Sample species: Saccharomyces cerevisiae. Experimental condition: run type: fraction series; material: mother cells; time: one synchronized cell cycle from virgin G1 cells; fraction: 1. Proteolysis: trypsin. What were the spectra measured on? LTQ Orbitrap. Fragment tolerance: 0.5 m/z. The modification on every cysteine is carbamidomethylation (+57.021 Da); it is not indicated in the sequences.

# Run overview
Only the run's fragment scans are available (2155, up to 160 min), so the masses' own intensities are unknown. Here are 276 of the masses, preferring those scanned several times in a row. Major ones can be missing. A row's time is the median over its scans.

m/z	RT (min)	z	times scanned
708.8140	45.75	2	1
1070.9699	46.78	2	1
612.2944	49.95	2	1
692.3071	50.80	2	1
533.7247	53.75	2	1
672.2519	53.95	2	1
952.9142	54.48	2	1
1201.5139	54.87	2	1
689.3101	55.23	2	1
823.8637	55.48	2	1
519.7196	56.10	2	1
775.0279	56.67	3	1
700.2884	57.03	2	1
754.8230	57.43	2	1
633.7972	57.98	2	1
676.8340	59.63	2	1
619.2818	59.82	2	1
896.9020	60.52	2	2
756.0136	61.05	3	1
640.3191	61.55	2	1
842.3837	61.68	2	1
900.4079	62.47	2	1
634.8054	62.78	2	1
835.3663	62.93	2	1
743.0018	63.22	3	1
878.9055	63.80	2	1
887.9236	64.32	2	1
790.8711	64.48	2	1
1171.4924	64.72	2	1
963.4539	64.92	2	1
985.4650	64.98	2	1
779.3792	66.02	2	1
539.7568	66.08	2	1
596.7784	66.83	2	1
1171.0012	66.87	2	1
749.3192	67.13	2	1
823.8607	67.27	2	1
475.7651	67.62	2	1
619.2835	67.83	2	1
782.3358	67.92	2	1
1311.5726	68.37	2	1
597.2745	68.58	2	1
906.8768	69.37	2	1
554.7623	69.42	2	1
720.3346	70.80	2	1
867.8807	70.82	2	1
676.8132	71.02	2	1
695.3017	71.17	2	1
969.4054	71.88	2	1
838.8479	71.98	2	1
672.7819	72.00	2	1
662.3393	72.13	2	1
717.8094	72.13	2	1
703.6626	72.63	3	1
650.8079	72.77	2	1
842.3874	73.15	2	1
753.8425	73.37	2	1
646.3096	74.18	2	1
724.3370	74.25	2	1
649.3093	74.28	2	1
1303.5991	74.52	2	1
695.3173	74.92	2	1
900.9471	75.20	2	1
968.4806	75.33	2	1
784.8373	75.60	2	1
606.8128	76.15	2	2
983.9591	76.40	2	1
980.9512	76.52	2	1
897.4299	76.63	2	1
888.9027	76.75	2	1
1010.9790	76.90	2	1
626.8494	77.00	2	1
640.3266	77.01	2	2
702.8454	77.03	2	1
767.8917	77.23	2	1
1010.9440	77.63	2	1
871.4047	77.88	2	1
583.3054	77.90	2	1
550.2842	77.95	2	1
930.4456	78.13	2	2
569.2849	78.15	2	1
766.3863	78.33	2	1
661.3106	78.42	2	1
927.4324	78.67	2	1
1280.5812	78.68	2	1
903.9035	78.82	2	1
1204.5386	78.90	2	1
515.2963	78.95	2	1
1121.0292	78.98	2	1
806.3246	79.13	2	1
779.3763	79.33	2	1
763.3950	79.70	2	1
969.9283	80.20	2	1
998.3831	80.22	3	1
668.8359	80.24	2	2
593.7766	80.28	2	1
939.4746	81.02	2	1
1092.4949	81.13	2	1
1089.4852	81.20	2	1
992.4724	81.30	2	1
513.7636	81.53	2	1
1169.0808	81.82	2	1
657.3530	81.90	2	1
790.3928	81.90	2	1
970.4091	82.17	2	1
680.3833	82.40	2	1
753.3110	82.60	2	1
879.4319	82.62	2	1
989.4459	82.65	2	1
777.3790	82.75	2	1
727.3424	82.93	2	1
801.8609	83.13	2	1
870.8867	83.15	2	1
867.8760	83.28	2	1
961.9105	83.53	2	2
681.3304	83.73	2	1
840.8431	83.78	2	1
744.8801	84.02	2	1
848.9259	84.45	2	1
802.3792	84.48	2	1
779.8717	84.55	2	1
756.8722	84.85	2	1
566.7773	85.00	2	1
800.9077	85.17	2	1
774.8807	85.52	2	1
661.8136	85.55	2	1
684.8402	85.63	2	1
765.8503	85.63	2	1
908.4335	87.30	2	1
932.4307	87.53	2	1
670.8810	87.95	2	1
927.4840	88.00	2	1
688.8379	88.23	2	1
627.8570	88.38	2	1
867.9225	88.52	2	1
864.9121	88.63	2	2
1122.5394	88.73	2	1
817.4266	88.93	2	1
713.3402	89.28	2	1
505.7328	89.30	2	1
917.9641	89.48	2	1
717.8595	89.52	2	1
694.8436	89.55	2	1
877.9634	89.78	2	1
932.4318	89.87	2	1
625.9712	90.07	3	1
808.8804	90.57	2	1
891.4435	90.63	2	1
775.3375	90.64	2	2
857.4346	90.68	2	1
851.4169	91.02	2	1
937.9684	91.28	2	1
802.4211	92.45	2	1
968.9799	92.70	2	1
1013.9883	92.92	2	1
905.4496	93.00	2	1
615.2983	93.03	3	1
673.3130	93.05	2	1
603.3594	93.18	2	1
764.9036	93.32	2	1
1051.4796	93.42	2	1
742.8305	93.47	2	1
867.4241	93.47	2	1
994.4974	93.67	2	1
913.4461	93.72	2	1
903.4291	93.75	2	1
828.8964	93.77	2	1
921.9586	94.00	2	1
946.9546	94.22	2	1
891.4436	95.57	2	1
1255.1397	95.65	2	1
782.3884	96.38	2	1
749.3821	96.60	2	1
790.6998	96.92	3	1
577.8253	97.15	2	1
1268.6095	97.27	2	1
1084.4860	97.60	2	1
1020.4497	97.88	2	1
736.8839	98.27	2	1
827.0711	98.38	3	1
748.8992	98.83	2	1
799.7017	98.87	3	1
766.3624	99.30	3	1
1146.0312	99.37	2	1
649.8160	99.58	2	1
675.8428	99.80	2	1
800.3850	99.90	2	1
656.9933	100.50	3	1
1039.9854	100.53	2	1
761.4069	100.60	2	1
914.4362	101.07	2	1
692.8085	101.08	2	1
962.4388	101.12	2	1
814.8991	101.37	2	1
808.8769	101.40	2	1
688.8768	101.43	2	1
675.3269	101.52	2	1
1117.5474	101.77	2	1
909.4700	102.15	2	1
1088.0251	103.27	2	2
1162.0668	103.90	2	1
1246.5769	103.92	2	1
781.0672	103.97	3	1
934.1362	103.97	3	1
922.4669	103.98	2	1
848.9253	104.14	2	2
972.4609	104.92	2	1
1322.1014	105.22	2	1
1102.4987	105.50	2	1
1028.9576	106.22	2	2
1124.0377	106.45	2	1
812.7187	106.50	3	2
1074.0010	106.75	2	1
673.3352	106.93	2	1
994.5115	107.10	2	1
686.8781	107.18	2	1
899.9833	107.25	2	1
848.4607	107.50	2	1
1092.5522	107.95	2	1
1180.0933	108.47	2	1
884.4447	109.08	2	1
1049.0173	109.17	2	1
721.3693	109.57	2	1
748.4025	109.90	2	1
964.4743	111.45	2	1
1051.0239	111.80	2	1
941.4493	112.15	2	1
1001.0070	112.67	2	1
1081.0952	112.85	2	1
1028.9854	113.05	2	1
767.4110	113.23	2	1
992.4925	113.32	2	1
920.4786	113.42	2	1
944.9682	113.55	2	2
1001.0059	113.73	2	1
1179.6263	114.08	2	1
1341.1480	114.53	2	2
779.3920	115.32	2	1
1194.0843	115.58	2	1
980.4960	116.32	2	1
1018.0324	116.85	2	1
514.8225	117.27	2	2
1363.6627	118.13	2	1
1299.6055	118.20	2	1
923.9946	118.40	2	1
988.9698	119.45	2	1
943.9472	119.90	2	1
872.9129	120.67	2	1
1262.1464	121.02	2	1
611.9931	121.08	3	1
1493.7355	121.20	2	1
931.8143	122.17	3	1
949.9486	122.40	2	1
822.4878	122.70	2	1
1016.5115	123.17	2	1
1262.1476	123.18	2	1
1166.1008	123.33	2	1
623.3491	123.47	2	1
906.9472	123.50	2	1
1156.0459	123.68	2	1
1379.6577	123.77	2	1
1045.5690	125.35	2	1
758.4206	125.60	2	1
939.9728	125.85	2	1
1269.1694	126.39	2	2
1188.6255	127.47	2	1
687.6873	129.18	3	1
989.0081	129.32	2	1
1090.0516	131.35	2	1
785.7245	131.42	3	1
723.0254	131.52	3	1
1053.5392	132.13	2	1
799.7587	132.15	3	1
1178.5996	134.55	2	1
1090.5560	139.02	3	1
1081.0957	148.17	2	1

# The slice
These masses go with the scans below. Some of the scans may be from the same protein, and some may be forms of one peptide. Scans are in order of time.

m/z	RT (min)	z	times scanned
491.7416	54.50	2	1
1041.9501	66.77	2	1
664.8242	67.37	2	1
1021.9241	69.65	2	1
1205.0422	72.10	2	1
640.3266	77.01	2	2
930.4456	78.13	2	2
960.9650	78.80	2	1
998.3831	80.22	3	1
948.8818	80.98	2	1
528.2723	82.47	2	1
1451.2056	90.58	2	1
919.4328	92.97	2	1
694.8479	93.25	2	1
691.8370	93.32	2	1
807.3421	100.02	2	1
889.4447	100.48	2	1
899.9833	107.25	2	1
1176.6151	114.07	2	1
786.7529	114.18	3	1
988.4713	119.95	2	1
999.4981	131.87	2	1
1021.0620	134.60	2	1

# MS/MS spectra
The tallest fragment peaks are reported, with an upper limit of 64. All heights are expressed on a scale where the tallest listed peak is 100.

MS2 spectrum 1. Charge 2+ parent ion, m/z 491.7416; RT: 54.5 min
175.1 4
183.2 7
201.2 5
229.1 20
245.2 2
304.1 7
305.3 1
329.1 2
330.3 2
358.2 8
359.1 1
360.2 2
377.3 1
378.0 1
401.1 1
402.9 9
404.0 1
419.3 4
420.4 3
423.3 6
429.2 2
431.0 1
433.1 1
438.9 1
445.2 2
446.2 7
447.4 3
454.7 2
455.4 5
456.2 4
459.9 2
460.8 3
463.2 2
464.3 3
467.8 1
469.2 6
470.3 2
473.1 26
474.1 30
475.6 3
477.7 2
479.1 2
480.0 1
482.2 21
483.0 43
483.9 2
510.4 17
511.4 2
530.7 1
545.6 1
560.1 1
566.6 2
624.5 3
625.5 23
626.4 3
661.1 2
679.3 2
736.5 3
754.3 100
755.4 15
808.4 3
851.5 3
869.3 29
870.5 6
Proposed peptide: IDEDSLER(+6), probability 0.99
Marked peaks: 201.2 is a2, 229.1 is b2, 358.2 is b3, 359.1 is b3 isotope, 423.3 is y3, 473.1 is b4, 483.0 is prec-H2O++, 510.4 is y4, 511.4 is y4 isotope, 625.5 is y5, 626.4 is y5 isotope, 736.5 is y6-H2O, 754.3 is y6, 755.4 is y6 isotope, 851.5 is y7-H2O, 869.3 is y7, 870.5 is y7 isotope

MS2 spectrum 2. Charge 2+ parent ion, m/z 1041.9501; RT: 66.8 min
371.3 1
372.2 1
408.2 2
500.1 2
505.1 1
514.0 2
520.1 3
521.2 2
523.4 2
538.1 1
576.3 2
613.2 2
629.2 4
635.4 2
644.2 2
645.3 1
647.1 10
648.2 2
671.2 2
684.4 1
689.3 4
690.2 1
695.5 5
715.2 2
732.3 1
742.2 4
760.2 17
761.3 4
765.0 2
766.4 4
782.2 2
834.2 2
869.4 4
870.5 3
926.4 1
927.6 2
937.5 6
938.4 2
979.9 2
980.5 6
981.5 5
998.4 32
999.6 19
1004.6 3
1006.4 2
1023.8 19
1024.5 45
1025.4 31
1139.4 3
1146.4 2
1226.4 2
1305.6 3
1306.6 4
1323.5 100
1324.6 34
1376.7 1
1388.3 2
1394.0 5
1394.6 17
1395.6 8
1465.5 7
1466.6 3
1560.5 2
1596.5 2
Proposed peptide: IDEEMAAPSSDGNAGDDNLR(+6), probability 0.99
Marked peaks: 523.4 is y4, 671.2 is b6-H2O, 689.3 is b6, 690.2 is b6 isotope, 695.5 is y6, 742.2 is b7-H2O, 760.2 is b7, 761.3 is b7 isotope, 766.4 is y7, 937.5 is y9, 938.4 is y9 isotope, 1139.4 is y11, 1146.4 is b11, 1305.6 is y13-H2O, 1306.6 is y13-NH3, 1323.5 is y13, 1324.6 is y13 isotope, 1394.6 is y14, 1395.6 is y14 isotope, 1465.5 is y15, 1466.6 is y15 isotope

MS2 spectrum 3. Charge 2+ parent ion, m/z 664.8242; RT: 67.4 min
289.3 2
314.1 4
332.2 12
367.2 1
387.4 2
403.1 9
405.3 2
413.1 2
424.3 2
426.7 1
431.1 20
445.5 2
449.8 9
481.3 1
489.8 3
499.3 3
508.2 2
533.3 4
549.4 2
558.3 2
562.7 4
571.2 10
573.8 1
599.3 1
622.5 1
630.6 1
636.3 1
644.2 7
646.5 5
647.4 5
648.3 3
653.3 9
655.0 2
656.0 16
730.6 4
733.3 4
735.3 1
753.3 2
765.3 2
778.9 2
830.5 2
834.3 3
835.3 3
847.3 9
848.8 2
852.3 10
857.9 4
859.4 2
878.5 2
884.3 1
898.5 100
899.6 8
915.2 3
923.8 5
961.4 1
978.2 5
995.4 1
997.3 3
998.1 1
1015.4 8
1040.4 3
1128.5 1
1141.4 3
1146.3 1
Proposed peptide: DTDVPAGDIGVGGR, probability 0.99
Marked peaks: 314.1 is b3-H2O, 332.2 is b3, 403.1 is a4, 431.1 is b4, 445.5 is y5, 449.8 is y10++, 499.3 is y11++, 571.2 is a6, 656.0 is prec-H2O++, 753.3 is b8-H2O, 898.5 is y10, 899.6 is y10 isotope, 997.3 is y11, 1040.4 is b11

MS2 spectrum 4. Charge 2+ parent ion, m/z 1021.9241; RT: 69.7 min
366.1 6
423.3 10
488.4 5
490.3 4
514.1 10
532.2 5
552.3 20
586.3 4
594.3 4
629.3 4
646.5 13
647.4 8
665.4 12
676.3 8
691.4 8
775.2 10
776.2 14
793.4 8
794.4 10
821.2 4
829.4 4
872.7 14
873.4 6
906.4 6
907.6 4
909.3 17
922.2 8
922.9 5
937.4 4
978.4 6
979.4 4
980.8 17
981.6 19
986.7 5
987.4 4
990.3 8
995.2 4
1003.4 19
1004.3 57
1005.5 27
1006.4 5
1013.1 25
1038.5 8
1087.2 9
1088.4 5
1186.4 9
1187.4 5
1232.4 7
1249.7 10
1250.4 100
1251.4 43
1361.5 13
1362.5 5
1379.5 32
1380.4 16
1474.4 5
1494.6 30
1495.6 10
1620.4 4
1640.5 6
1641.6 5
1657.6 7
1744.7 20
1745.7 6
Proposed peptide: QAVSYDEPDEDEIETM(ox)R, probability 0.99
Marked peaks: 423.3 is y3, 532.2 is b5-NH3, 552.3 is y4, 646.5 is b6-H2O, 665.4 is y5, 775.2 is b7-H2O, 776.2 is b7-NH3, 793.4 is b7, 794.4 is y6, 829.4 is y13++, 872.7 is y14++, 873.4 is b8-NH3, 909.3 is y7, 922.2 is y15++, 987.4 is b9-H2O, 1013.1 is prec-H2O++, 1038.5 is y8, 1249.7 is b11, 1250.4 is y10, 1251.4 is y10 isotope, 1361.5 is b12-NH3 or y11-H2O, 1379.5 is y11, 1380.4 is y11 isotope, 1474.4 is b13-NH3, 1494.6 is y12, 1495.6 is y12 isotope, 1657.6 is y13, 1744.7 is y14, 1745.7 is y14 isotope

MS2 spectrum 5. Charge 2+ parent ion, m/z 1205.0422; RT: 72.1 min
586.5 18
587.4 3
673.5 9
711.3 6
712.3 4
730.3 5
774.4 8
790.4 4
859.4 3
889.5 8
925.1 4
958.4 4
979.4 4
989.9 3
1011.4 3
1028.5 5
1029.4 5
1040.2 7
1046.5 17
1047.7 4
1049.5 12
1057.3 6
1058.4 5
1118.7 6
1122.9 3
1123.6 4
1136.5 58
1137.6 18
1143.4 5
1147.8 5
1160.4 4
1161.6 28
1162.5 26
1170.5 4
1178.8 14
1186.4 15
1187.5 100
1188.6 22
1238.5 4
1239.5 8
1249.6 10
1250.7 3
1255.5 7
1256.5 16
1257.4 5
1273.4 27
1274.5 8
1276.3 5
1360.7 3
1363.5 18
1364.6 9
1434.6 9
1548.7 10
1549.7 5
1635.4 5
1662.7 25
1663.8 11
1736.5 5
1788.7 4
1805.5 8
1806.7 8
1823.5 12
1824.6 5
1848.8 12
Proposed peptide: DTNTESVNNANISCDTSPLQTK, probability 0.99
Marked peaks: 586.5 is y5, 587.4 is y5 isotope, 673.5 is y6 or y12-H2O++, 730.3 is b7-NH3, 774.4 is y7, 889.5 is y8, 958.4 is b9-NH3, 1028.5 is b10-H2O, 1029.4 is b10-NH3, 1040.2 is y19++, 1046.5 is b10, 1049.5 is y9, 1136.5 is y10, 1137.6 is y10 isotope, 1143.4 is b11-NH3, 1160.4 is b11, 1249.6 is y11, 1250.7 is y11 isotope, 1255.5 is b12-H2O, 1256.5 is b12-NH3, 1257.4 is b12-NH3 isotope, 1273.4 is b12, 1274.5 is b12 isotope, 1360.7 is b13, 1363.5 is y12, 1364.6 is y12 isotope, 1434.6 is y13, 1548.7 is y14, 1549.7 is y14 isotope, 1662.7 is y15, 1663.8 is y15 isotope, 1848.8 is y17

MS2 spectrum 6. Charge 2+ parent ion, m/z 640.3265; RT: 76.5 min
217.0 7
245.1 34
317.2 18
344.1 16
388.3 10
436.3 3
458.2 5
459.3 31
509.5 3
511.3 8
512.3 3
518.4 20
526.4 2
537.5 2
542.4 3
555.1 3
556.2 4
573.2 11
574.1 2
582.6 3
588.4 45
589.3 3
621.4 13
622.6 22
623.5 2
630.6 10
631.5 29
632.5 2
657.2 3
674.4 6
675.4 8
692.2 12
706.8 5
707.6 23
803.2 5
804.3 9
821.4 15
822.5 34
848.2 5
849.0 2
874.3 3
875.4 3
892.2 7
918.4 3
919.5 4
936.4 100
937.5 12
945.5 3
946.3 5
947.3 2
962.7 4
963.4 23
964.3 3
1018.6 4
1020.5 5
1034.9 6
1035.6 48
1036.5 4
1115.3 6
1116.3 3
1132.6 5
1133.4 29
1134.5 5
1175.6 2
Proposed peptide: DEVNDLEAAGIK(+6), probability 0.75
Marked peaks: 217.0 is a2, 245.1 is b2, 344.1 is b3, 458.2 is b4, 518.4 is y10++, 556.2 is b5-NH3, 573.2 is b5, 574.1 is b5 isotope, 631.5 is prec-H2O++, 707.6 is y7, 822.5 is y8, 919.5 is y9-NH3, 936.4 is y9, 937.5 is y9 isotope, 1018.6 is y10-NH3, 1035.6 is y10, 1036.5 is y10 isotope

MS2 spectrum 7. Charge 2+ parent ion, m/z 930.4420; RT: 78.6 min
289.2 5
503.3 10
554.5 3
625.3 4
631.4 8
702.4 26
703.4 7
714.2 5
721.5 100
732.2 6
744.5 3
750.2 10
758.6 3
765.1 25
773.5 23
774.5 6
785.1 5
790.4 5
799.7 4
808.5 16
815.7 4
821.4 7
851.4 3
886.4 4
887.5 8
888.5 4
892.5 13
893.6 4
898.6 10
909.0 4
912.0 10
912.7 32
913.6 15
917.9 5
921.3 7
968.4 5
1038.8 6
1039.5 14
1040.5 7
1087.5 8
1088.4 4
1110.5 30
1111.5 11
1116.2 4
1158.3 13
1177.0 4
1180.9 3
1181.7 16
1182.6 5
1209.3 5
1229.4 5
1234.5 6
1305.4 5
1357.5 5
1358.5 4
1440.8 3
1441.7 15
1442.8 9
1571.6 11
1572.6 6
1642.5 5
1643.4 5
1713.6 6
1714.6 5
Proposed peptide: DESSPYAAM(ox)LAAQDVAAK(+6), probability 0.90
Marked peaks: 721.5 is y14++, 732.2 is b7-H2O, 750.2 is b7, 765.1 is y15++, 808.5 is y16++, 821.4 is b8, 892.5 is y9, 893.6 is y9 isotope, 968.4 is b9, 1039.5 is y10, 1040.5 is y10 isotope, 1110.5 is y11, 1111.5 is y11 isotope, 1181.7 is y12, 1182.6 is y12 isotope, 1441.7 is y14, 1442.8 is y14 isotope

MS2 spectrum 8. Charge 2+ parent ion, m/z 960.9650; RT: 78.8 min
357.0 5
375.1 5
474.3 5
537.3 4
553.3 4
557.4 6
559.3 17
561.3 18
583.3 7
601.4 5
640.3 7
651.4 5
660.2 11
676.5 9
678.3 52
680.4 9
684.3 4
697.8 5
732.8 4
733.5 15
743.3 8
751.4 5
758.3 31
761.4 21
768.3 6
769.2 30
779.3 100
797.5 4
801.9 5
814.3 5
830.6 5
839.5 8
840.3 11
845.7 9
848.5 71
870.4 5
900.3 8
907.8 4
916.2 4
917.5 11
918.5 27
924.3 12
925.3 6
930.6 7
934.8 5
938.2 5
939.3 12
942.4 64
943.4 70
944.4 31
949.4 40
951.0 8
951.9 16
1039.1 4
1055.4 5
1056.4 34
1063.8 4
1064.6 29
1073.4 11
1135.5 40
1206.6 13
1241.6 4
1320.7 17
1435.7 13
Proposed peptide: QDEIDNAADTPALSVAER(+6), probability 0.99
Marked peaks: 559.3 is y11-H2O++, 583.3 is b5-H2O, 601.4 is b5, 680.4 is y6, 733.5 is y7-H2O, 751.4 is y7, 758.3 is a7, 768.3 is b7-H2O, 769.2 is b7-NH3, 840.3 is b8-NH3, 848.5 is y8, 949.4 is y9, 951.9 is prec-H2O++, 1055.4 is b10-H2O, 1056.4 is b10-NH3, 1064.6 is y10, 1073.4 is b10, 1135.5 is y11, 1206.6 is y12, 1241.6 is b12, 1320.7 is y13, 1435.7 is y14

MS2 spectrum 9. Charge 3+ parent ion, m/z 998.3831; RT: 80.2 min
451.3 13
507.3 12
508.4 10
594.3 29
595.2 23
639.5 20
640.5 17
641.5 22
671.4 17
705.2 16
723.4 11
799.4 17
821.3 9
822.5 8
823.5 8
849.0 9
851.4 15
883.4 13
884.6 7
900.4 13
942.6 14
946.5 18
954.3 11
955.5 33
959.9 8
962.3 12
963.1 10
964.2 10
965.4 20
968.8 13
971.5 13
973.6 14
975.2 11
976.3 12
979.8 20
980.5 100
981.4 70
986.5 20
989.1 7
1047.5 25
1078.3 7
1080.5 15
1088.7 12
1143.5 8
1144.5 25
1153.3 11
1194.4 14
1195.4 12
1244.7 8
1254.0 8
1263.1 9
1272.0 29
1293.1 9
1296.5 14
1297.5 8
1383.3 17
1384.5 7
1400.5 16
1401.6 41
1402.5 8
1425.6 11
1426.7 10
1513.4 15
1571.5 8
Proposed peptide: EVYNSNNCECDQGNDFTFQGYSCGK, probability 0.99
Marked peaks: 451.3 is y4, 671.4 is y6, 799.4 is y7, 821.3 is b7, 900.4 is b15++, 942.6 is y16++, 946.5 is y8, 1047.5 is y9, 1194.4 is y10, 1195.4 is y10 isotope, 1244.7 is y21++, 1263.1 is b21-H2O++, 1272.0 is b21++, 1383.3 is y23++

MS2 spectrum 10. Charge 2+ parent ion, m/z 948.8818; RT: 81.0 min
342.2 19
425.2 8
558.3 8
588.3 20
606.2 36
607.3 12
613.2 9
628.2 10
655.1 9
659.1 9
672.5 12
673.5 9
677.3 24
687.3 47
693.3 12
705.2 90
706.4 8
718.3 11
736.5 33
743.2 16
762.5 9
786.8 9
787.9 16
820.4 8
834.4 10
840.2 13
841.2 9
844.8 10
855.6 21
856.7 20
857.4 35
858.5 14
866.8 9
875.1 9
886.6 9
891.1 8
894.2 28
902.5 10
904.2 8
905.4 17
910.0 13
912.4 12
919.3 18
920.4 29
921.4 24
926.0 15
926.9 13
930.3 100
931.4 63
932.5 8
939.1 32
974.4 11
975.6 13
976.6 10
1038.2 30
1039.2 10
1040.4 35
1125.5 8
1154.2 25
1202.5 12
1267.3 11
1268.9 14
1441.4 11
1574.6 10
Proposed peptide: VIACAIDNPEACEMCSG, probability 0.90
Marked peaks: 628.2 is b6, 743.2 is y6 or b7, 857.4 is b8, 858.5 is b8 isotope, 1040.4 is y9, 1154.2 is y10, 1574.6 is b14

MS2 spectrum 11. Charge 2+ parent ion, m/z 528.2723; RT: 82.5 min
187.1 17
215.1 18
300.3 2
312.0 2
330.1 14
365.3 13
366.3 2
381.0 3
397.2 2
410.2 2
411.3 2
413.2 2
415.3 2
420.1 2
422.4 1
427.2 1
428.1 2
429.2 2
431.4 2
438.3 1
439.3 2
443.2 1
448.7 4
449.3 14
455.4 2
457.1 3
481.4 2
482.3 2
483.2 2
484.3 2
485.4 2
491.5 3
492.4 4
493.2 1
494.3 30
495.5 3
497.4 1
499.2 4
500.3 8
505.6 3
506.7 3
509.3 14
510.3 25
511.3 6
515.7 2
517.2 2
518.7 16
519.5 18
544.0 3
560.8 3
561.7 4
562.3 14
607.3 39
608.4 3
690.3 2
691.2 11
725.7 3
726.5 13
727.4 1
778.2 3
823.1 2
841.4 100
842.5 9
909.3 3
Proposed peptide: DVDLIESMK(+6), probability 0.95
Marked peaks: 187.1 is a2, 215.1 is b2, 330.1 is b3, 443.2 is b4, 482.3 is y4-H2O, 500.3 is y4, 519.5 is prec-H2O++, 726.5 is y6, 727.4 is y6 isotope, 841.4 is y7, 842.5 is y7 isotope

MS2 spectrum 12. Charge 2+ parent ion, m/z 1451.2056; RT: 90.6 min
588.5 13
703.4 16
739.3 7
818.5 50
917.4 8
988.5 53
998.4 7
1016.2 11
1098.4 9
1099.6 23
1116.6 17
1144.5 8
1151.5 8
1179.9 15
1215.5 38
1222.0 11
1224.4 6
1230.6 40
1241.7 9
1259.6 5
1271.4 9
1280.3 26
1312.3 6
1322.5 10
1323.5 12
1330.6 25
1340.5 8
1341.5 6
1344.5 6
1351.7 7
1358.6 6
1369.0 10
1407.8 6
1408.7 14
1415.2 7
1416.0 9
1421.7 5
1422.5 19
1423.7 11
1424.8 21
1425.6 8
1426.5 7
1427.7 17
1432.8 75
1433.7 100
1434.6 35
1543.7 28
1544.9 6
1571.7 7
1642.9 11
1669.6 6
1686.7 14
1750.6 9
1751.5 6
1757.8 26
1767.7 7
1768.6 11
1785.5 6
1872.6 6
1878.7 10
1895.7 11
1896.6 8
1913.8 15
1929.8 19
Proposed peptide: QTIVTGGGSGNGDDVVNDVQGIDDVQTIK, probability 0.99
Marked peaks: 588.5 is y5, 703.4 is y6, 818.5 is y7, 988.5 is y9, 1098.4 is y10-H2O, 1099.6 is y10-NH3, 1116.6 is y10, 1144.5 is b13, 1151.5 is y23++, 1179.9 is y24++, 1215.5 is y11, 1230.6 is y25++, 1241.7 is b14-H2O, 1259.6 is b14, 1280.3 is y26++, 1330.6 is y12, 1340.5 is b15-H2O, 1358.6 is b15, 1427.7 is y13-NH3, 1543.7 is y14, 1571.7 is b17, 1642.9 is y15, 1669.6 is b18-NH3, 1686.7 is b18, 1757.8 is y16, 1767.7 is b19-H2O, 1895.7 is b20-H2O, 1896.6 is b20-H2O isotope, 1913.8 is b20, 1929.8 is y18

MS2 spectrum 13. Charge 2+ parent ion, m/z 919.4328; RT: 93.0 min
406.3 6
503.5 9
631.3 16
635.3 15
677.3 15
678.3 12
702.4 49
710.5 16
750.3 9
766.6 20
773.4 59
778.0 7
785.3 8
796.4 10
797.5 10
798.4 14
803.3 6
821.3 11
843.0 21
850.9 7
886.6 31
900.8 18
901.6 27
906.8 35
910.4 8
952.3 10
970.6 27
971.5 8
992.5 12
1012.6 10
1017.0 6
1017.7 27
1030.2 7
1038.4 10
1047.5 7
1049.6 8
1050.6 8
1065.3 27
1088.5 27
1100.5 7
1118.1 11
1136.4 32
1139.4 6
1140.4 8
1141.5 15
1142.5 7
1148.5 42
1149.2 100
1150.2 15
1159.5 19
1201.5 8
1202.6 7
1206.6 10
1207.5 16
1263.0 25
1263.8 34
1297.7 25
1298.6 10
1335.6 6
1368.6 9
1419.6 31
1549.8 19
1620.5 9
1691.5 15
Against scan 7, the neutral mass is about 22.02 Da lighter. The peaks in common include scan 7's b7 and b8. Shifted by that mass, divided by the ion's charge: scan 7's y10 to 1017.7, y11 to 1088.5, y12 to 1159.5, y14 to 1419.6, y14++ to 710.5.
Proposed peptide: DESSPYAAMLAAQDVAAK, probability 0.99
Marked peaks: 503.5 is y5, 631.3 is y6, 702.4 is y7, 710.5 is y14++, 750.3 is b7, 773.4 is y8, 797.5 is y16++, 803.3 is b8-H2O, 821.3 is b8, 886.6 is y9, 910.4 is prec-H2O++, 952.3 is b9, 1017.7 is y10, 1047.5 is b10-H2O, 1065.3 is b10, 1088.5 is y11, 1136.4 is b11, 1141.5 is y12-H2O, 1159.5 is y12, 1207.5 is b12, 1335.6 is b13, 1419.6 is y14, 1549.8 is b15, 1620.5 is b16

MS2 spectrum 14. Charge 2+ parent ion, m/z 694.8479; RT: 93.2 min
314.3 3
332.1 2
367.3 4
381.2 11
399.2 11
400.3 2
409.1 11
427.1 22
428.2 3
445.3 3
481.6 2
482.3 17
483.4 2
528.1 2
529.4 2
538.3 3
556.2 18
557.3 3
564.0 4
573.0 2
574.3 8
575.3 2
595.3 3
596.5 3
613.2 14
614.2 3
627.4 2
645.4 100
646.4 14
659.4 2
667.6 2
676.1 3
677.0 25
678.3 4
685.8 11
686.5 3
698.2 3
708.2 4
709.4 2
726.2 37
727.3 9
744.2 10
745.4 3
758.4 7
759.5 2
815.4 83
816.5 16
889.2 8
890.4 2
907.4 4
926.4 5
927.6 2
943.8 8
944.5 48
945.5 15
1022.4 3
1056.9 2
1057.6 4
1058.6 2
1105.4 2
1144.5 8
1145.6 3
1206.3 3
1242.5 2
Proposed peptide: EDSIEGIYDTLK(+6), probability 0.99
Marked peaks: 332.1 is b3, 367.3 is y3, 399.2 is y7-H2O++, 427.1 is b4-H2O, 445.3 is b4, 482.3 is y4, 483.4 is y4 isotope, 556.2 is b5-H2O, 557.3 is b5-H2O isotope, 573.0 is y10++, 574.3 is b5, 575.3 is b5 isotope, 613.2 is b6-H2O, 645.4 is y5, 646.4 is y5 isotope, 685.8 is prec-H2O++, 726.2 is b7-H2O, 727.3 is b7-H2O isotope, 744.2 is b7, 745.4 is b7 isotope, 758.4 is y6, 759.5 is y6 isotope, 815.4 is y7, 816.5 is y7 isotope, 907.4 is b8, 926.4 is y8-H2O, 927.6 is y8-H2O isotope, 944.5 is y8, 945.5 is y8 isotope, 1022.4 is b9, 1057.6 is y9, 1058.6 is y9 isotope, 1144.5 is y10, 1145.6 is y10 isotope

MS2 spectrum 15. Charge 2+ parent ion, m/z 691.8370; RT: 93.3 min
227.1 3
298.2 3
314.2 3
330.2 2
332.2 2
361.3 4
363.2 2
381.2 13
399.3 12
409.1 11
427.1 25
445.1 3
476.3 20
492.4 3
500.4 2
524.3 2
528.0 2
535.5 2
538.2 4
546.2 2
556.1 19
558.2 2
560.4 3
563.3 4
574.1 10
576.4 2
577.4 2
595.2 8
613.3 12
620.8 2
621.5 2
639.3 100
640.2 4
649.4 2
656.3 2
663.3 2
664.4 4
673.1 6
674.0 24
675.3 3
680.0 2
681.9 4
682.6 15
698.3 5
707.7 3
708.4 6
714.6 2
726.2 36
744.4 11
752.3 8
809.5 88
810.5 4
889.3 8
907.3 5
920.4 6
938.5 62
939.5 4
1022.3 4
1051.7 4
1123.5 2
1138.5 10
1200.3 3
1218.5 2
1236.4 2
Relative to scan 14, the neutral mass is about 6.02 Da lighter. The peaks in common include scan 14's b4, b5, b7 and b8. Shifted by that mass: that scan's y3 to 361.3, y4 to 476.3, y5 to 639.3, y6 to 752.3, y7 to 809.5.
Proposed peptide: EDSIEGIYDTLK, probability 0.99
Marked peaks: 227.1 is b2-H2O, 314.2 is b3-H2O, 361.3 is y3, 427.1 is b4-H2O, 445.1 is b4, 476.3 is y4, 556.1 is b5-H2O, 574.1 is b5, 613.3 is b6-H2O, 639.3 is y5, 640.2 is y5 isotope, 682.6 is prec-H2O++, 726.2 is b7-H2O, 744.4 is b7, 752.3 is y6, 809.5 is y7, 810.5 is y7 isotope, 889.3 is b8-H2O, 907.3 is b8, 920.4 is y8-H2O, 938.5 is y8, 939.5 is y8 isotope, 1051.7 is y9, 1123.5 is b10, 1138.5 is y10

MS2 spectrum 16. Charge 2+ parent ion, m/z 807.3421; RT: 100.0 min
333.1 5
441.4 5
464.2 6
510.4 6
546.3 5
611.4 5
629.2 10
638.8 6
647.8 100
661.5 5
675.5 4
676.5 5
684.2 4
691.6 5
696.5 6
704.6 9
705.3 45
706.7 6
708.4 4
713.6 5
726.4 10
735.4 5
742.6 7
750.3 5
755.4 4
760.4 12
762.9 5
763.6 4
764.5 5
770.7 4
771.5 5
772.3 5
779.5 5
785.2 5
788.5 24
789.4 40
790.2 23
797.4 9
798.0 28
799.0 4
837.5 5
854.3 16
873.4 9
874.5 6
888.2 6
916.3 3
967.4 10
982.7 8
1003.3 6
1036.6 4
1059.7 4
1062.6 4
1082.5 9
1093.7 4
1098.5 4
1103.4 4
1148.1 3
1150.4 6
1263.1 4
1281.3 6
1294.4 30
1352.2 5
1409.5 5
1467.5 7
Proposed peptide: GFDPDDIQDFMADK, probability 0.99
Marked peaks: 333.1 is y3, 464.2 is y4, 611.4 is y5, 629.2 is b6-H2O, 647.8 is y11++, 705.3 is y12++, 708.4 is y6-H2O, 726.4 is y6, 760.4 is b7, 798.0 is prec-H2O++, 854.3 is y7, 888.2 is b8, 967.4 is y8, 1003.3 is b9, 1082.5 is y9, 1150.4 is b10, 1281.3 is b11, 1294.4 is y11, 1409.5 is y12, 1467.5 is b13

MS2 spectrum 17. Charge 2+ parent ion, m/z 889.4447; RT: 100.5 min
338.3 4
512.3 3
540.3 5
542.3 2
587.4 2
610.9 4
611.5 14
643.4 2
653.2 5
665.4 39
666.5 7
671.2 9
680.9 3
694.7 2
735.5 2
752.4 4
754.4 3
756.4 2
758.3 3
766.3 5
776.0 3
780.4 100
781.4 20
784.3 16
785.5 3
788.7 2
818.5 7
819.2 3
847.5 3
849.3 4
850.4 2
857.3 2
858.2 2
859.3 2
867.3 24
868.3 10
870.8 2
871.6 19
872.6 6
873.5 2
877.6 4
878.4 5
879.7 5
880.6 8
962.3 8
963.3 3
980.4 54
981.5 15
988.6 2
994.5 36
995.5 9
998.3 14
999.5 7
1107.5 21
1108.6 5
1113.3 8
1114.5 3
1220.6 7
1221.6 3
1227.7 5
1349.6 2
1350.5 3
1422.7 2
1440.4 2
Proposed peptide: EGEIEILTIDPTEYR, probability 0.99
Marked peaks: 338.3 is y2, 540.3 is b5-H2O, 610.9 is y10++, 653.2 is b6-H2O, 665.4 is y5, 666.5 is y5 isotope, 671.2 is b6, 756.4 is a7, 766.3 is b7-H2O, 780.4 is y6, 781.4 is y6 isotope, 784.3 is b7, 785.5 is b7 isotope, 867.3 is b8-H2O, 868.3 is b8-H2O isotope, 880.6 is prec-H2O++, 980.4 is b9-H2O, 981.5 is b9-H2O isotope, 994.5 is y8, 995.5 is y8 isotope, 998.3 is b9, 999.5 is b9 isotope, 1107.5 is y9, 1108.6 is y9 isotope, 1113.3 is b10, 1114.5 is b10 isotope, 1220.6 is y10, 1221.6 is y10 isotope, 1349.6 is y11, 1422.7 is b13-H2O

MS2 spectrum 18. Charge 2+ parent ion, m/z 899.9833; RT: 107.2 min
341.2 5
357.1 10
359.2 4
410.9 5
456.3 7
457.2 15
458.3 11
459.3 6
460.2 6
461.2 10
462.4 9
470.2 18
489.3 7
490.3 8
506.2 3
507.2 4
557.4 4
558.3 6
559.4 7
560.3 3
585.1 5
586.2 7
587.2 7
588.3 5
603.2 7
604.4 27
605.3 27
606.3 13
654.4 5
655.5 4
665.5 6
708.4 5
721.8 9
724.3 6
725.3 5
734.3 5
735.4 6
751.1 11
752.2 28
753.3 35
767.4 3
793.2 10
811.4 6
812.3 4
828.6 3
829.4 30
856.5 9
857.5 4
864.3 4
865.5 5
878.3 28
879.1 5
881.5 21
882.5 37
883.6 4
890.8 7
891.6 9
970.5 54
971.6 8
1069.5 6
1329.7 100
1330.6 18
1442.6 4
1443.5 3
Proposed peptide: DQILPYVPGLDVVNEK, probability 0.85
Marked peaks: 357.1 is b3, 470.2 is b4, 489.3 is y4, 588.3 is y5, 665.5 is y12++, 721.8 is y13++, 811.4 is b7-H2O, 829.4 is b7, 970.5 is y9, 971.6 is y9 isotope, 1069.5 is y10, 1329.7 is y12, 1330.6 is y12 isotope

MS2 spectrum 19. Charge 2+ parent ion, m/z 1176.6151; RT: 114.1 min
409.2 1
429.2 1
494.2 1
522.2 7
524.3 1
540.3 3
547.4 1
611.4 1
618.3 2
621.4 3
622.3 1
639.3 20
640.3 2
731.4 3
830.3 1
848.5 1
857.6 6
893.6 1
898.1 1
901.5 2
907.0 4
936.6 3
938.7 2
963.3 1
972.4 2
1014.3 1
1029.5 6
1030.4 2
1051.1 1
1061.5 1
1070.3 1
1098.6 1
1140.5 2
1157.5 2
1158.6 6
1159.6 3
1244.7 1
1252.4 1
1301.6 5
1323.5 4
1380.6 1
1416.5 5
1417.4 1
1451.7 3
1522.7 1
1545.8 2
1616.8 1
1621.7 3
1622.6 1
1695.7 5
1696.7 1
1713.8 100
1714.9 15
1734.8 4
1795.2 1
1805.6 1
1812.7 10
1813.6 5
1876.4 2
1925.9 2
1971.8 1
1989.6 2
Proposed peptide: DPITIVPAEDGSGAGAAVIAALSEK, probability 0.99
Marked peaks: 522.2 is b5-H2O, 540.3 is b5, 618.3 is y6, 621.4 is b6-H2O, 622.3 is b6-H2O isotope, 639.3 is b6, 640.3 is b6 isotope, 731.4 is y7, 857.6 is y19++, 901.5 is y9, 907.0 is y20++, 936.6 is b9, 972.4 is y10, 1029.5 is y11, 1030.4 is y11 isotope, 1157.5 is y13, 1301.6 is y15, 1323.5 is b14, 1416.5 is y16, 1417.4 is y16 isotope, 1451.7 is b16, 1621.7 is b18, 1622.6 is b18 isotope, 1695.7 is y19-H2O, 1713.8 is y19, 1714.9 is y19 isotope, 1734.8 is b19, 1812.7 is y20, 1813.6 is y20 isotope

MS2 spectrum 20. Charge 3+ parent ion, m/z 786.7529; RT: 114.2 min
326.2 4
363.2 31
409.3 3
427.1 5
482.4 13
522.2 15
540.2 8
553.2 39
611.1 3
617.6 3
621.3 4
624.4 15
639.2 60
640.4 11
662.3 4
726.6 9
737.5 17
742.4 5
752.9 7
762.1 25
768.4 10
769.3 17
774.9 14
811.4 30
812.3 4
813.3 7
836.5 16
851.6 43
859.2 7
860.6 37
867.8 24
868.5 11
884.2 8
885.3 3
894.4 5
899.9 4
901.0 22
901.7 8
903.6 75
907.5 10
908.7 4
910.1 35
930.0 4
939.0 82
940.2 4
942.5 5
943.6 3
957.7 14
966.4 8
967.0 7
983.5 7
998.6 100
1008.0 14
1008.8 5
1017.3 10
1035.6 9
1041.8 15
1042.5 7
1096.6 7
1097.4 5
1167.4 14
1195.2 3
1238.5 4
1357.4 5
Against scan 19, this peptide measures about 6.02 Da heavier. Recurring here: that scan's b5. Shifted by that mass, divided by the ion's charge: that scan's y6 to 624.4, y7 to 737.5, y9 to 907.5, y11 to 1035.6, y19++ to 860.6.
Proposed peptide: DPITIVPAEDGSGAGAAVIAALSEK(+6), probability 0.99
Marked peaks: 326.2 is b3, 409.3 is b4-H2O, 427.1 is b4, 482.4 is y4, 522.2 is b5-H2O, 540.2 is b5, 553.2 is y5, 621.3 is b6-H2O, 624.4 is y6, 662.3 is b14++, 726.6 is b16++, 737.5 is y7, 752.9 is b17-H2O++, 762.1 is b17++, 811.4 is b18++, 836.5 is y8, 851.6 is y19-H2O++, 860.6 is y19++, 867.8 is b19++, 901.0 is y20-H2O++, 903.6 is b20++, 907.5 is y9, 908.7 is y9 isotope, 910.1 is y20++, 930.0 is b21-H2O++, 939.0 is b21++, 957.7 is y21-H2O++, 966.4 is y21++, 1017.3 is y22++, 1035.6 is y11

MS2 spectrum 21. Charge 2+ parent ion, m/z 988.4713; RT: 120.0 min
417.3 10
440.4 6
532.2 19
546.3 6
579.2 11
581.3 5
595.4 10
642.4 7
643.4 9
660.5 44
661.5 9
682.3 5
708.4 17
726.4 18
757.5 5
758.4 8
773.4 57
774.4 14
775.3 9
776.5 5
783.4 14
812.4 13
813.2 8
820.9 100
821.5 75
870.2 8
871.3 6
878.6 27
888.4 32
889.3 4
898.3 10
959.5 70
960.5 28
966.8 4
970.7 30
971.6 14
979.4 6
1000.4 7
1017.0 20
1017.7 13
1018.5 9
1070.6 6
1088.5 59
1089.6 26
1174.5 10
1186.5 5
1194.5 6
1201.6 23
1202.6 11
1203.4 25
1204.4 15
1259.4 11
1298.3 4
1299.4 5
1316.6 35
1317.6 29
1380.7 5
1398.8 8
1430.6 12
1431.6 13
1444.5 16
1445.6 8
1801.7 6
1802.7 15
Proposed peptide: GYDPLNDIEWLQDEIR, probability 0.99
Marked peaks: 417.3 is y3, 532.2 is y4, 546.3 is b5, 643.4 is y5-NH3 or b6-NH3, 660.5 is y5, 661.5 is y5 isotope, 757.5 is b7-H2O, 758.4 is b7-NH3, 773.4 is y6, 774.4 is y6 isotope, 775.3 is b7, 776.5 is b7 isotope, 820.9 is y13++, 878.6 is y14++, 888.4 is b8, 889.3 is b8 isotope, 959.5 is y7, 960.5 is y7 isotope, 979.4 is prec-H2O++, 1000.4 is b9-NH3, 1070.6 is y8-H2O, 1088.5 is y8, 1089.6 is y8 isotope, 1186.5 is b10-NH3, 1201.6 is y9, 1202.6 is y9 isotope, 1203.4 is b10, 1204.4 is b10 isotope, 1316.6 is y10, 1317.6 is y10 isotope, 1430.6 is y11, 1431.6 is y11 isotope, 1444.5 is b12, 1445.6 is b12 isotope, 1801.7 is b15

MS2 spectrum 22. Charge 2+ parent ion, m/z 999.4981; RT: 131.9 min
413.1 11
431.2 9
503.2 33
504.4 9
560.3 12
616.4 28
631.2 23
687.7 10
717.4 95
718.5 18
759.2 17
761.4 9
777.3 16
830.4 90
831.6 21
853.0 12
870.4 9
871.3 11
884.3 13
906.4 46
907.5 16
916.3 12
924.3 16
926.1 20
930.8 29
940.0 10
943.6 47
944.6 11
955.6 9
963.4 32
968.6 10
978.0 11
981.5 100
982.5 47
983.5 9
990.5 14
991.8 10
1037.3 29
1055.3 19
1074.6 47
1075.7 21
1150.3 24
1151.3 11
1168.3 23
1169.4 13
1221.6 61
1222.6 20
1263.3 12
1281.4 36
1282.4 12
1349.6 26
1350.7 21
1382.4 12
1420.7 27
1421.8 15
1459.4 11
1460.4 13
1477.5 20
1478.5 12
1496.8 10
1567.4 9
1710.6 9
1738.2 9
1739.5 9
Proposed peptide: EEGDFAQFMILTINELK, probability 0.99
Marked peaks: 413.1 is b4-H2O, 431.2 is b4, 503.2 is y4, 504.4 is y4 isotope, 560.3 is b5-H2O, 616.4 is y5, 631.2 is b6-H2O, 717.4 is y6, 718.5 is y6 isotope, 759.2 is b7-H2O, 777.3 is b7, 830.4 is y7, 870.4 is y15++, 906.4 is b8-H2O, 907.5 is b8-H2O isotope, 924.3 is b8, 943.6 is y8, 944.6 is y8 isotope, 990.5 is prec-H2O++, 1037.3 is b9-H2O, 1055.3 is b9, 1074.6 is y9, 1075.7 is y9 isotope, 1150.3 is b10-H2O, 1151.3 is b10-H2O isotope, 1168.3 is b10, 1169.4 is b10 isotope, 1221.6 is y10, 1222.6 is y10 isotope, 1281.4 is b11, 1282.4 is b11 isotope, 1349.6 is y11, 1350.7 is y11 isotope, 1382.4 is b12, 1420.7 is y12, 1421.8 is y12 isotope

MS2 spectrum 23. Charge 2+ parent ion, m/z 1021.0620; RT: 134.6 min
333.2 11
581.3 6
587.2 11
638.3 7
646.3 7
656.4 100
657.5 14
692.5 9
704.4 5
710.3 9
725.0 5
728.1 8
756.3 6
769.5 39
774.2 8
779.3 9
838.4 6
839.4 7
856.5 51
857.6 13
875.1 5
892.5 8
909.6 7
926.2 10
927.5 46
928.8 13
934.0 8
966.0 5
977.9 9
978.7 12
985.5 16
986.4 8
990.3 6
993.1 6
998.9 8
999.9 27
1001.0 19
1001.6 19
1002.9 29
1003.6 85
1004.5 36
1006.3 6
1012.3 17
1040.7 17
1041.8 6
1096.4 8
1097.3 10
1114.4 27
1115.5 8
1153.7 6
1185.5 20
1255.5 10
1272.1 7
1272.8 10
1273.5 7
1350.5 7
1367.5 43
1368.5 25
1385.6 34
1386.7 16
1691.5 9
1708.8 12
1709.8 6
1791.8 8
Proposed peptide: DTLEDSLNLIASLPLLTGR, probability 0.90
Marked peaks: 333.2 is y3, 638.3 is y6-H2O, 656.4 is y6, 657.5 is y6 isotope, 756.3 is b7-H2O, 769.5 is y7, 774.2 is b7, 838.4 is y8-H2O, 839.4 is y8-NH3, 856.5 is y8, 857.6 is y8 isotope, 909.6 is y9-H2O, 927.5 is y9, 1012.3 is prec-H2O++, 1040.7 is y10, 1041.8 is y10 isotope, 1114.4 is b10, 1115.5 is b10 isotope, 1153.7 is y11, 1185.5 is b11, 1255.5 is b12-NH3, 1385.6 is b13, 1386.7 is b13 isotope, 1708.8 is b16, 1709.8 is b16 isotope

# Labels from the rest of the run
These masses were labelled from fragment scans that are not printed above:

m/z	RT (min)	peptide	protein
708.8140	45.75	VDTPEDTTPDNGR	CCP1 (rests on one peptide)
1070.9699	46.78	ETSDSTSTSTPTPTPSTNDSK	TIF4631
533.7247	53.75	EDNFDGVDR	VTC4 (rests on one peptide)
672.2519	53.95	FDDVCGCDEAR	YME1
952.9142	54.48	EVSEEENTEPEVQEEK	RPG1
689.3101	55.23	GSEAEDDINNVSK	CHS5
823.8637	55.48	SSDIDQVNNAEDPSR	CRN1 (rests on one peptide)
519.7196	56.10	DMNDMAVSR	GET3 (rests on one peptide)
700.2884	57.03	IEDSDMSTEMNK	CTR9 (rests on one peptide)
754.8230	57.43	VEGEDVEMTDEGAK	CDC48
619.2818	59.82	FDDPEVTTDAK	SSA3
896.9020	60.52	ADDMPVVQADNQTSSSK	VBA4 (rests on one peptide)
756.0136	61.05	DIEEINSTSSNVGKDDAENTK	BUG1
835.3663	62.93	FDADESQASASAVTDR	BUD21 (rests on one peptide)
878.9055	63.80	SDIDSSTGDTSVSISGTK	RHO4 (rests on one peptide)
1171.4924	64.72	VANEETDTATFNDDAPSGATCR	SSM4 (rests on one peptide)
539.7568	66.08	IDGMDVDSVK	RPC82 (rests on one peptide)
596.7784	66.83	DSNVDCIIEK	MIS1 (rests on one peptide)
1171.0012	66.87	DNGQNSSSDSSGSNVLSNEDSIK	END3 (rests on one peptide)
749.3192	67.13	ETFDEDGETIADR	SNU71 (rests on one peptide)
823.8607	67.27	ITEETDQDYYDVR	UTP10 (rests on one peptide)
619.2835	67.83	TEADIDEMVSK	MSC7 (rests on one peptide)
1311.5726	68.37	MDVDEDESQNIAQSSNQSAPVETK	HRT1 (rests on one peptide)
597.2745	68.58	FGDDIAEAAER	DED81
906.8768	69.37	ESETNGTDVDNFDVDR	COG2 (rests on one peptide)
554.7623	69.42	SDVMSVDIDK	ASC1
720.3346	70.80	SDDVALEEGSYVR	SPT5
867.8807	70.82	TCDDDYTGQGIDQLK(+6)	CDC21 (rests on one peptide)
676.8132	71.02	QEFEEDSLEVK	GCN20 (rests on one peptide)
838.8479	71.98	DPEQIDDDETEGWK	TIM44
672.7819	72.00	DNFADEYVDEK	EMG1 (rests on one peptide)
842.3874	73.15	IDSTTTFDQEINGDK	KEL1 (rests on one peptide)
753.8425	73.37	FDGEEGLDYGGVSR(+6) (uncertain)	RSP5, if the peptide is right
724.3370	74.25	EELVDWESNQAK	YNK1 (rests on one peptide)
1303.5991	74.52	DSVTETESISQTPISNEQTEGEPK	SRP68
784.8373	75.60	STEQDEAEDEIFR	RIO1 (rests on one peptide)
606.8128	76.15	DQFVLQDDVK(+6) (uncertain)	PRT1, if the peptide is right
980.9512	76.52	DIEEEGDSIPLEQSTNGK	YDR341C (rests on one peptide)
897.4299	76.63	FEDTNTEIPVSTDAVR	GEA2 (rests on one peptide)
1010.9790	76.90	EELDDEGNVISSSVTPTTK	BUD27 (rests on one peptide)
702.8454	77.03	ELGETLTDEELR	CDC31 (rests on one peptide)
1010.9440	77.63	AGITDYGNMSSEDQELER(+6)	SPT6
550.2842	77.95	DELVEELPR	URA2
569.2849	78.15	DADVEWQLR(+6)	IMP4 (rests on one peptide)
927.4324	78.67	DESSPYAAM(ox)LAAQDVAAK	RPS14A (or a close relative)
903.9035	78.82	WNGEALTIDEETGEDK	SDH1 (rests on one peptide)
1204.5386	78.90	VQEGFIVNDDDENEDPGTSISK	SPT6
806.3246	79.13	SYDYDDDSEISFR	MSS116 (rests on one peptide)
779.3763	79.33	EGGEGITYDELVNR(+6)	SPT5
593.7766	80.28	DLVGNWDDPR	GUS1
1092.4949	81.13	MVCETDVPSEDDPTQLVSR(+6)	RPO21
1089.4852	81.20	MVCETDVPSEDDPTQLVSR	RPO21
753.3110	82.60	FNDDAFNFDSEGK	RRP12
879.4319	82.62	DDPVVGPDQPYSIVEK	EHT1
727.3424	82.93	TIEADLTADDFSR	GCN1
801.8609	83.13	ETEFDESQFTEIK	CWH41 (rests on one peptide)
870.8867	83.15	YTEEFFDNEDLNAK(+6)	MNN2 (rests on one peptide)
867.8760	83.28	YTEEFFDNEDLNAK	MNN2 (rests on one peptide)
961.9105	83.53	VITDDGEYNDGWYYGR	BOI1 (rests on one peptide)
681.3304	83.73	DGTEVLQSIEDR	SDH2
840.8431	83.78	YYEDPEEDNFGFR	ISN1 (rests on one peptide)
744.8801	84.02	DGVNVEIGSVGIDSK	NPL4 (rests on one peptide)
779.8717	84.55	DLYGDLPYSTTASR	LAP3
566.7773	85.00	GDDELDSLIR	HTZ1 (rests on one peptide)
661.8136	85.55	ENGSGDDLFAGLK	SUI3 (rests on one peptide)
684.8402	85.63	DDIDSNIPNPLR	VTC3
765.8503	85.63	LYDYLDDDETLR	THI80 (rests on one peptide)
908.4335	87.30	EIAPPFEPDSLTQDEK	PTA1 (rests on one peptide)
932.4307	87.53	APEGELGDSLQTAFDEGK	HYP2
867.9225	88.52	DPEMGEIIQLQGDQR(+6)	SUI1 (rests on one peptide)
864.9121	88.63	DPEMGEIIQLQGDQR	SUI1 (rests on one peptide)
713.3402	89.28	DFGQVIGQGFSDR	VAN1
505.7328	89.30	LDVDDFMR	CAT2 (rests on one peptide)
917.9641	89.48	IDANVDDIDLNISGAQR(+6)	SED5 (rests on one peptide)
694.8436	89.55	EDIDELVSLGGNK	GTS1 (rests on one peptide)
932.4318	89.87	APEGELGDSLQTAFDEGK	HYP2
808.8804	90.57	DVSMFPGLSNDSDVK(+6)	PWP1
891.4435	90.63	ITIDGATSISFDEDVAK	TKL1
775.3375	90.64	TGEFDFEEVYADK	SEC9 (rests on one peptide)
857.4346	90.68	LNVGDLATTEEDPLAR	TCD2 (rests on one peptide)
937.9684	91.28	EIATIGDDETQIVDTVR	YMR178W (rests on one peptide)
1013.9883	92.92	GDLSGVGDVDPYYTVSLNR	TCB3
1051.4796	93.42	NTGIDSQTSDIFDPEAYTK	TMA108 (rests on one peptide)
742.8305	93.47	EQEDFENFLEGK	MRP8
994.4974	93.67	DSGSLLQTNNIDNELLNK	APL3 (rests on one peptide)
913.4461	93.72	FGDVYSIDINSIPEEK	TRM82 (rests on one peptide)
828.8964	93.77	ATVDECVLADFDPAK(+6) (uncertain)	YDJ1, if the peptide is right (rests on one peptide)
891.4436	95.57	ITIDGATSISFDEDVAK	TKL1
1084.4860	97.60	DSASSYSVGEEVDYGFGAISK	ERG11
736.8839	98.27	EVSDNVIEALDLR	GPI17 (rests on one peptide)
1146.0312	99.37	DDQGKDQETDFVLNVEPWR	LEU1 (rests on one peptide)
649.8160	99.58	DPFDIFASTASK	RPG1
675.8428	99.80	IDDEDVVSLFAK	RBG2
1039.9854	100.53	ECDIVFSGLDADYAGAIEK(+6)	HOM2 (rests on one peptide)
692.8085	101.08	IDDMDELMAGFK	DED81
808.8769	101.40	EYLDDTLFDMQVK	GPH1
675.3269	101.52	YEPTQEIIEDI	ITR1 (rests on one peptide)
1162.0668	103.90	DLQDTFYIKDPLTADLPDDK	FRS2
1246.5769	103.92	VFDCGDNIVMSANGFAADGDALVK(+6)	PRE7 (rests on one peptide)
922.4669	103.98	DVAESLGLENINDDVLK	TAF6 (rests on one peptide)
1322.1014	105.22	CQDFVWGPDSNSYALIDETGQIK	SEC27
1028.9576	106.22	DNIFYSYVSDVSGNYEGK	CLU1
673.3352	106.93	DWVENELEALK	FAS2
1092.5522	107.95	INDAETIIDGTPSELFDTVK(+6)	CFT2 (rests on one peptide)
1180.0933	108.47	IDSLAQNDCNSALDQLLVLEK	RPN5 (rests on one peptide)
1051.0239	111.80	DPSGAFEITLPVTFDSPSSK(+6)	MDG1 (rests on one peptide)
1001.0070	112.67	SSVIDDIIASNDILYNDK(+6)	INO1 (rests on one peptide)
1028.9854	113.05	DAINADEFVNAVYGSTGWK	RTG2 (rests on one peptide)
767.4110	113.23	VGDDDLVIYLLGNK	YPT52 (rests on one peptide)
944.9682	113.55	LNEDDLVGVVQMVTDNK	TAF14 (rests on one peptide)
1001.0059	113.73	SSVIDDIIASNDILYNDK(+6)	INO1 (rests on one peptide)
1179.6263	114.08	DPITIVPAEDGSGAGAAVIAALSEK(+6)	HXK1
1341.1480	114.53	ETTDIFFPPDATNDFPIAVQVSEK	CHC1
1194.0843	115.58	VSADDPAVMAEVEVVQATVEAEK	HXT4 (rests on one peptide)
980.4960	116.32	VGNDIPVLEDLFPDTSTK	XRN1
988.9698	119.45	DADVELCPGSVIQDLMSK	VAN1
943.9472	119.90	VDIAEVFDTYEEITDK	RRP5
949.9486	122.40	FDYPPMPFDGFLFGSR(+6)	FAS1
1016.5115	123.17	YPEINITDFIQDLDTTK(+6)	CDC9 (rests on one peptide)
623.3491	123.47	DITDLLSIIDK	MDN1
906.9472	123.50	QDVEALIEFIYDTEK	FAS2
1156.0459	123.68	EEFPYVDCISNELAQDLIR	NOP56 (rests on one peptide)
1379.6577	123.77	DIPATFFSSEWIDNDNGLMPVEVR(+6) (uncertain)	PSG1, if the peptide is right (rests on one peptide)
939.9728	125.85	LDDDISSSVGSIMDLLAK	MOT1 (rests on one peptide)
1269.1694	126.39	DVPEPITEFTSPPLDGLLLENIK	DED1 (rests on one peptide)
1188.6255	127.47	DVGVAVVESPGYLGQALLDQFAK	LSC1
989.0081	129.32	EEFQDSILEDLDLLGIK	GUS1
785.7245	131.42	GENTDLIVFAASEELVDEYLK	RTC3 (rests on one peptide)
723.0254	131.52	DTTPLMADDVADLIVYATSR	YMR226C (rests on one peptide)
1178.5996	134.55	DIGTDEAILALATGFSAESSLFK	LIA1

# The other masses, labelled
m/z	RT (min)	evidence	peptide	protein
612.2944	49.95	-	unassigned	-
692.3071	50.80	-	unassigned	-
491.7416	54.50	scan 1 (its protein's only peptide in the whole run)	IDEDSLER(+6)	SEC26 (rests on one peptide)
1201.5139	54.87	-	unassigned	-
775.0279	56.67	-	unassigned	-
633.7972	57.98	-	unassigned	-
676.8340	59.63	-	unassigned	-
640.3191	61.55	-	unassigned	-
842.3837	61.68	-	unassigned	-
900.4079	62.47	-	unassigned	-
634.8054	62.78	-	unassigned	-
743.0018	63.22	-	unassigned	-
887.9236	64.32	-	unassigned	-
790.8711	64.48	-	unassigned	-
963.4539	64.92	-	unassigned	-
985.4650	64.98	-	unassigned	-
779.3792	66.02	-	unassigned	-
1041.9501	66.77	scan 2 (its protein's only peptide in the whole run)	IDEEMAAPSSDGNAGDDNLR(+6)	YPQ1 (rests on one peptide)
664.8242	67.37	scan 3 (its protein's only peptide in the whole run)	DTDVPAGDIGVGGR	GDH1 (or a close relative) (rests on one peptide)
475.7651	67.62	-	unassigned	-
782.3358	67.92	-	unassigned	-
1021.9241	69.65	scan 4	QAVSYDEPDEDEIETM(ox)R	RPA190
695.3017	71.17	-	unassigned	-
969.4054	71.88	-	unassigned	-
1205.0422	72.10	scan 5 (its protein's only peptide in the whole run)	DTNTESVNNANISCDTSPLQTK	TRM3 (rests on one peptide)
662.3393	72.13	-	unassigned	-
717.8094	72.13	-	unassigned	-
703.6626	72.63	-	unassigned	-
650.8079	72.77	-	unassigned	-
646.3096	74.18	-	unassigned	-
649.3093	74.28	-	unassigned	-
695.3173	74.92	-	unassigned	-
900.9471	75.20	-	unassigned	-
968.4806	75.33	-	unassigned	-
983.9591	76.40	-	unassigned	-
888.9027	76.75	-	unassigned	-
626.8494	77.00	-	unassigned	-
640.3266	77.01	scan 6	DEVNDLEAAGIK(+6) (uncertain)	MET6, if the peptide is right
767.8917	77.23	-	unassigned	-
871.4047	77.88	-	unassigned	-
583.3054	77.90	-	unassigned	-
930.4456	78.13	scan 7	DESSPYAAM(ox)LAAQDVAAK(+6)	RPS14A (or a close relative)
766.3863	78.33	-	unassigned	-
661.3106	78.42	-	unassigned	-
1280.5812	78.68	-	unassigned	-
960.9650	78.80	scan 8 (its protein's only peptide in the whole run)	QDEIDNAADTPALSVAER(+6)	POL1 (rests on one peptide)
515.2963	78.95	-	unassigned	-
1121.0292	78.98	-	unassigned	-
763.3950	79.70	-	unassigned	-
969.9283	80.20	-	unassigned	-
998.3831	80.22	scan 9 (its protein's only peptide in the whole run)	EVYNSNNCECDQGNDFTFQGYSCGK	KRE2 (rests on one peptide)
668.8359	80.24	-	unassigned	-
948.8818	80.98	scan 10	VIACAIDNPEACEMCSG	RNR1
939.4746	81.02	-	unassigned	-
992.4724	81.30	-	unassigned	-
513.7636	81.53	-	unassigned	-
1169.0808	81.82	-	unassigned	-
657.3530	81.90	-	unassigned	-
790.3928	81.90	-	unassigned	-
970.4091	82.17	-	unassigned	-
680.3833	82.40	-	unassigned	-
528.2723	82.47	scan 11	DVDLIESMK(+6)	VMA4
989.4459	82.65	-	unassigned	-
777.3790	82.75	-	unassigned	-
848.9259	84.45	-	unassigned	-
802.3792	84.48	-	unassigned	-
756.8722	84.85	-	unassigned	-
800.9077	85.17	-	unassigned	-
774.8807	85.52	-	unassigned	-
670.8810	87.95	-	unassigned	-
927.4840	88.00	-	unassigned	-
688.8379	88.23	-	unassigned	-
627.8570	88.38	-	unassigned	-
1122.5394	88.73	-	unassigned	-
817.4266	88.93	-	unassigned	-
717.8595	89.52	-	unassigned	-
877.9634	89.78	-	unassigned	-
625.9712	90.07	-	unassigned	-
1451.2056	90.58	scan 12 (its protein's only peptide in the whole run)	QTIVTGGGSGNGDDVVNDVQGIDDVQTIK	RPP1 (rests on one peptide)
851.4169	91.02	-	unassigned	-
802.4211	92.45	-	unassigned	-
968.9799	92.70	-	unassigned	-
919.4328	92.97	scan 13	DESSPYAAMLAAQDVAAK	RPS14A (or a close relative)
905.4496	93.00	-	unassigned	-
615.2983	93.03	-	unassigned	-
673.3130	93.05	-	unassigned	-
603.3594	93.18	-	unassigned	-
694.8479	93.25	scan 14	EDSIEGIYDTLK(+6)	RNR1
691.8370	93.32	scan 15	EDSIEGIYDTLK	RNR1
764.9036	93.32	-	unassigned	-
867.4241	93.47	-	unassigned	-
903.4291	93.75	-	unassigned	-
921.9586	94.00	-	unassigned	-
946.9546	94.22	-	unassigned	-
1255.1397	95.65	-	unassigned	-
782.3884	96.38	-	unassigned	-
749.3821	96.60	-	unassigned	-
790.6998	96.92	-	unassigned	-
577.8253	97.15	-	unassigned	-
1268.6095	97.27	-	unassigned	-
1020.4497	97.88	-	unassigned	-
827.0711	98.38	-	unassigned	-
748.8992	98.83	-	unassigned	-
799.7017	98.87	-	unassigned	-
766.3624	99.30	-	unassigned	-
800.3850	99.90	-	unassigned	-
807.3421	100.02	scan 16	GFDPDDIQDFMADK	TRA1
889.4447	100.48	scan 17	EGEIEILTIDPTEYR	COP1
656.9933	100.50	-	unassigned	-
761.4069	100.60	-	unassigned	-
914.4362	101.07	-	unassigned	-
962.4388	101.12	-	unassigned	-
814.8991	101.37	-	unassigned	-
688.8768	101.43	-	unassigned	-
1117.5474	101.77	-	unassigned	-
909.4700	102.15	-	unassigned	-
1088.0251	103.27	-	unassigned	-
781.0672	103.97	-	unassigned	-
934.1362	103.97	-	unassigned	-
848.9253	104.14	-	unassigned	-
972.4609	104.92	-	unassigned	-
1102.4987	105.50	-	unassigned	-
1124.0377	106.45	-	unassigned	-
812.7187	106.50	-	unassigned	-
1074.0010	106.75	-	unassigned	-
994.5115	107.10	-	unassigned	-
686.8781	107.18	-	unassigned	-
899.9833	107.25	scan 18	DQILPYVPGLDVVNEK	COP1
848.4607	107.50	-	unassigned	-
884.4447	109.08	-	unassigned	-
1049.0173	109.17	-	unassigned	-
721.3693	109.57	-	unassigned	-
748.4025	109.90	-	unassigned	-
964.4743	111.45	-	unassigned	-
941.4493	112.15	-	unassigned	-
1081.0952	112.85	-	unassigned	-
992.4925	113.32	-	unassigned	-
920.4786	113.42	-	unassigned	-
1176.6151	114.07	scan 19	DPITIVPAEDGSGAGAAVIAALSEK	HXK1
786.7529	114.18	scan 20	DPITIVPAEDGSGAGAAVIAALSEK(+6)	HXK1
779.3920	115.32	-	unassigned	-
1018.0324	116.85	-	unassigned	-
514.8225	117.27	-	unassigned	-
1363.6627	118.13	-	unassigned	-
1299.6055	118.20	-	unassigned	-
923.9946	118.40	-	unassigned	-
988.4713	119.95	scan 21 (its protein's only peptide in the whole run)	GYDPLNDIEWLQDEIR	YGR210C (rests on one peptide)
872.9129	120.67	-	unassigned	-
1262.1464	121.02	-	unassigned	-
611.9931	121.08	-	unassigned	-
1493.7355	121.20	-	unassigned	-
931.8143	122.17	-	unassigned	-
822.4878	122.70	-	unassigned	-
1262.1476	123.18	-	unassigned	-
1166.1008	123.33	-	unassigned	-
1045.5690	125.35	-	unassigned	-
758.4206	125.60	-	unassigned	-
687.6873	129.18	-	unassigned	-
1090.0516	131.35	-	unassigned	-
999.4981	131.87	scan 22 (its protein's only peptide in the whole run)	EEGDFAQFMILTINELK	DPL1 (rests on one peptide)
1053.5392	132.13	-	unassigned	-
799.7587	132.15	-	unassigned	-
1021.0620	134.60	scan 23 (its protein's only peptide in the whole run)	DTLEDSLNLIASLPLLTGR	CIT3 (rests on one peptide)
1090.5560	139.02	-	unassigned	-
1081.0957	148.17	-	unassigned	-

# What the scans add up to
- Scans 10, 14 and 15: 2 peptides of Ribonucleoside-diphosphate reductase large chain 1 (RNR1, P21524). These scans cover residues 225-236 and 872-888 of its 888 residues.
- Scans 17 and 18: 2 peptides of Coatomer subunit alpha (COP1, P53622). These scans cover residues 588-602 and 978-993 of its 1201 residues.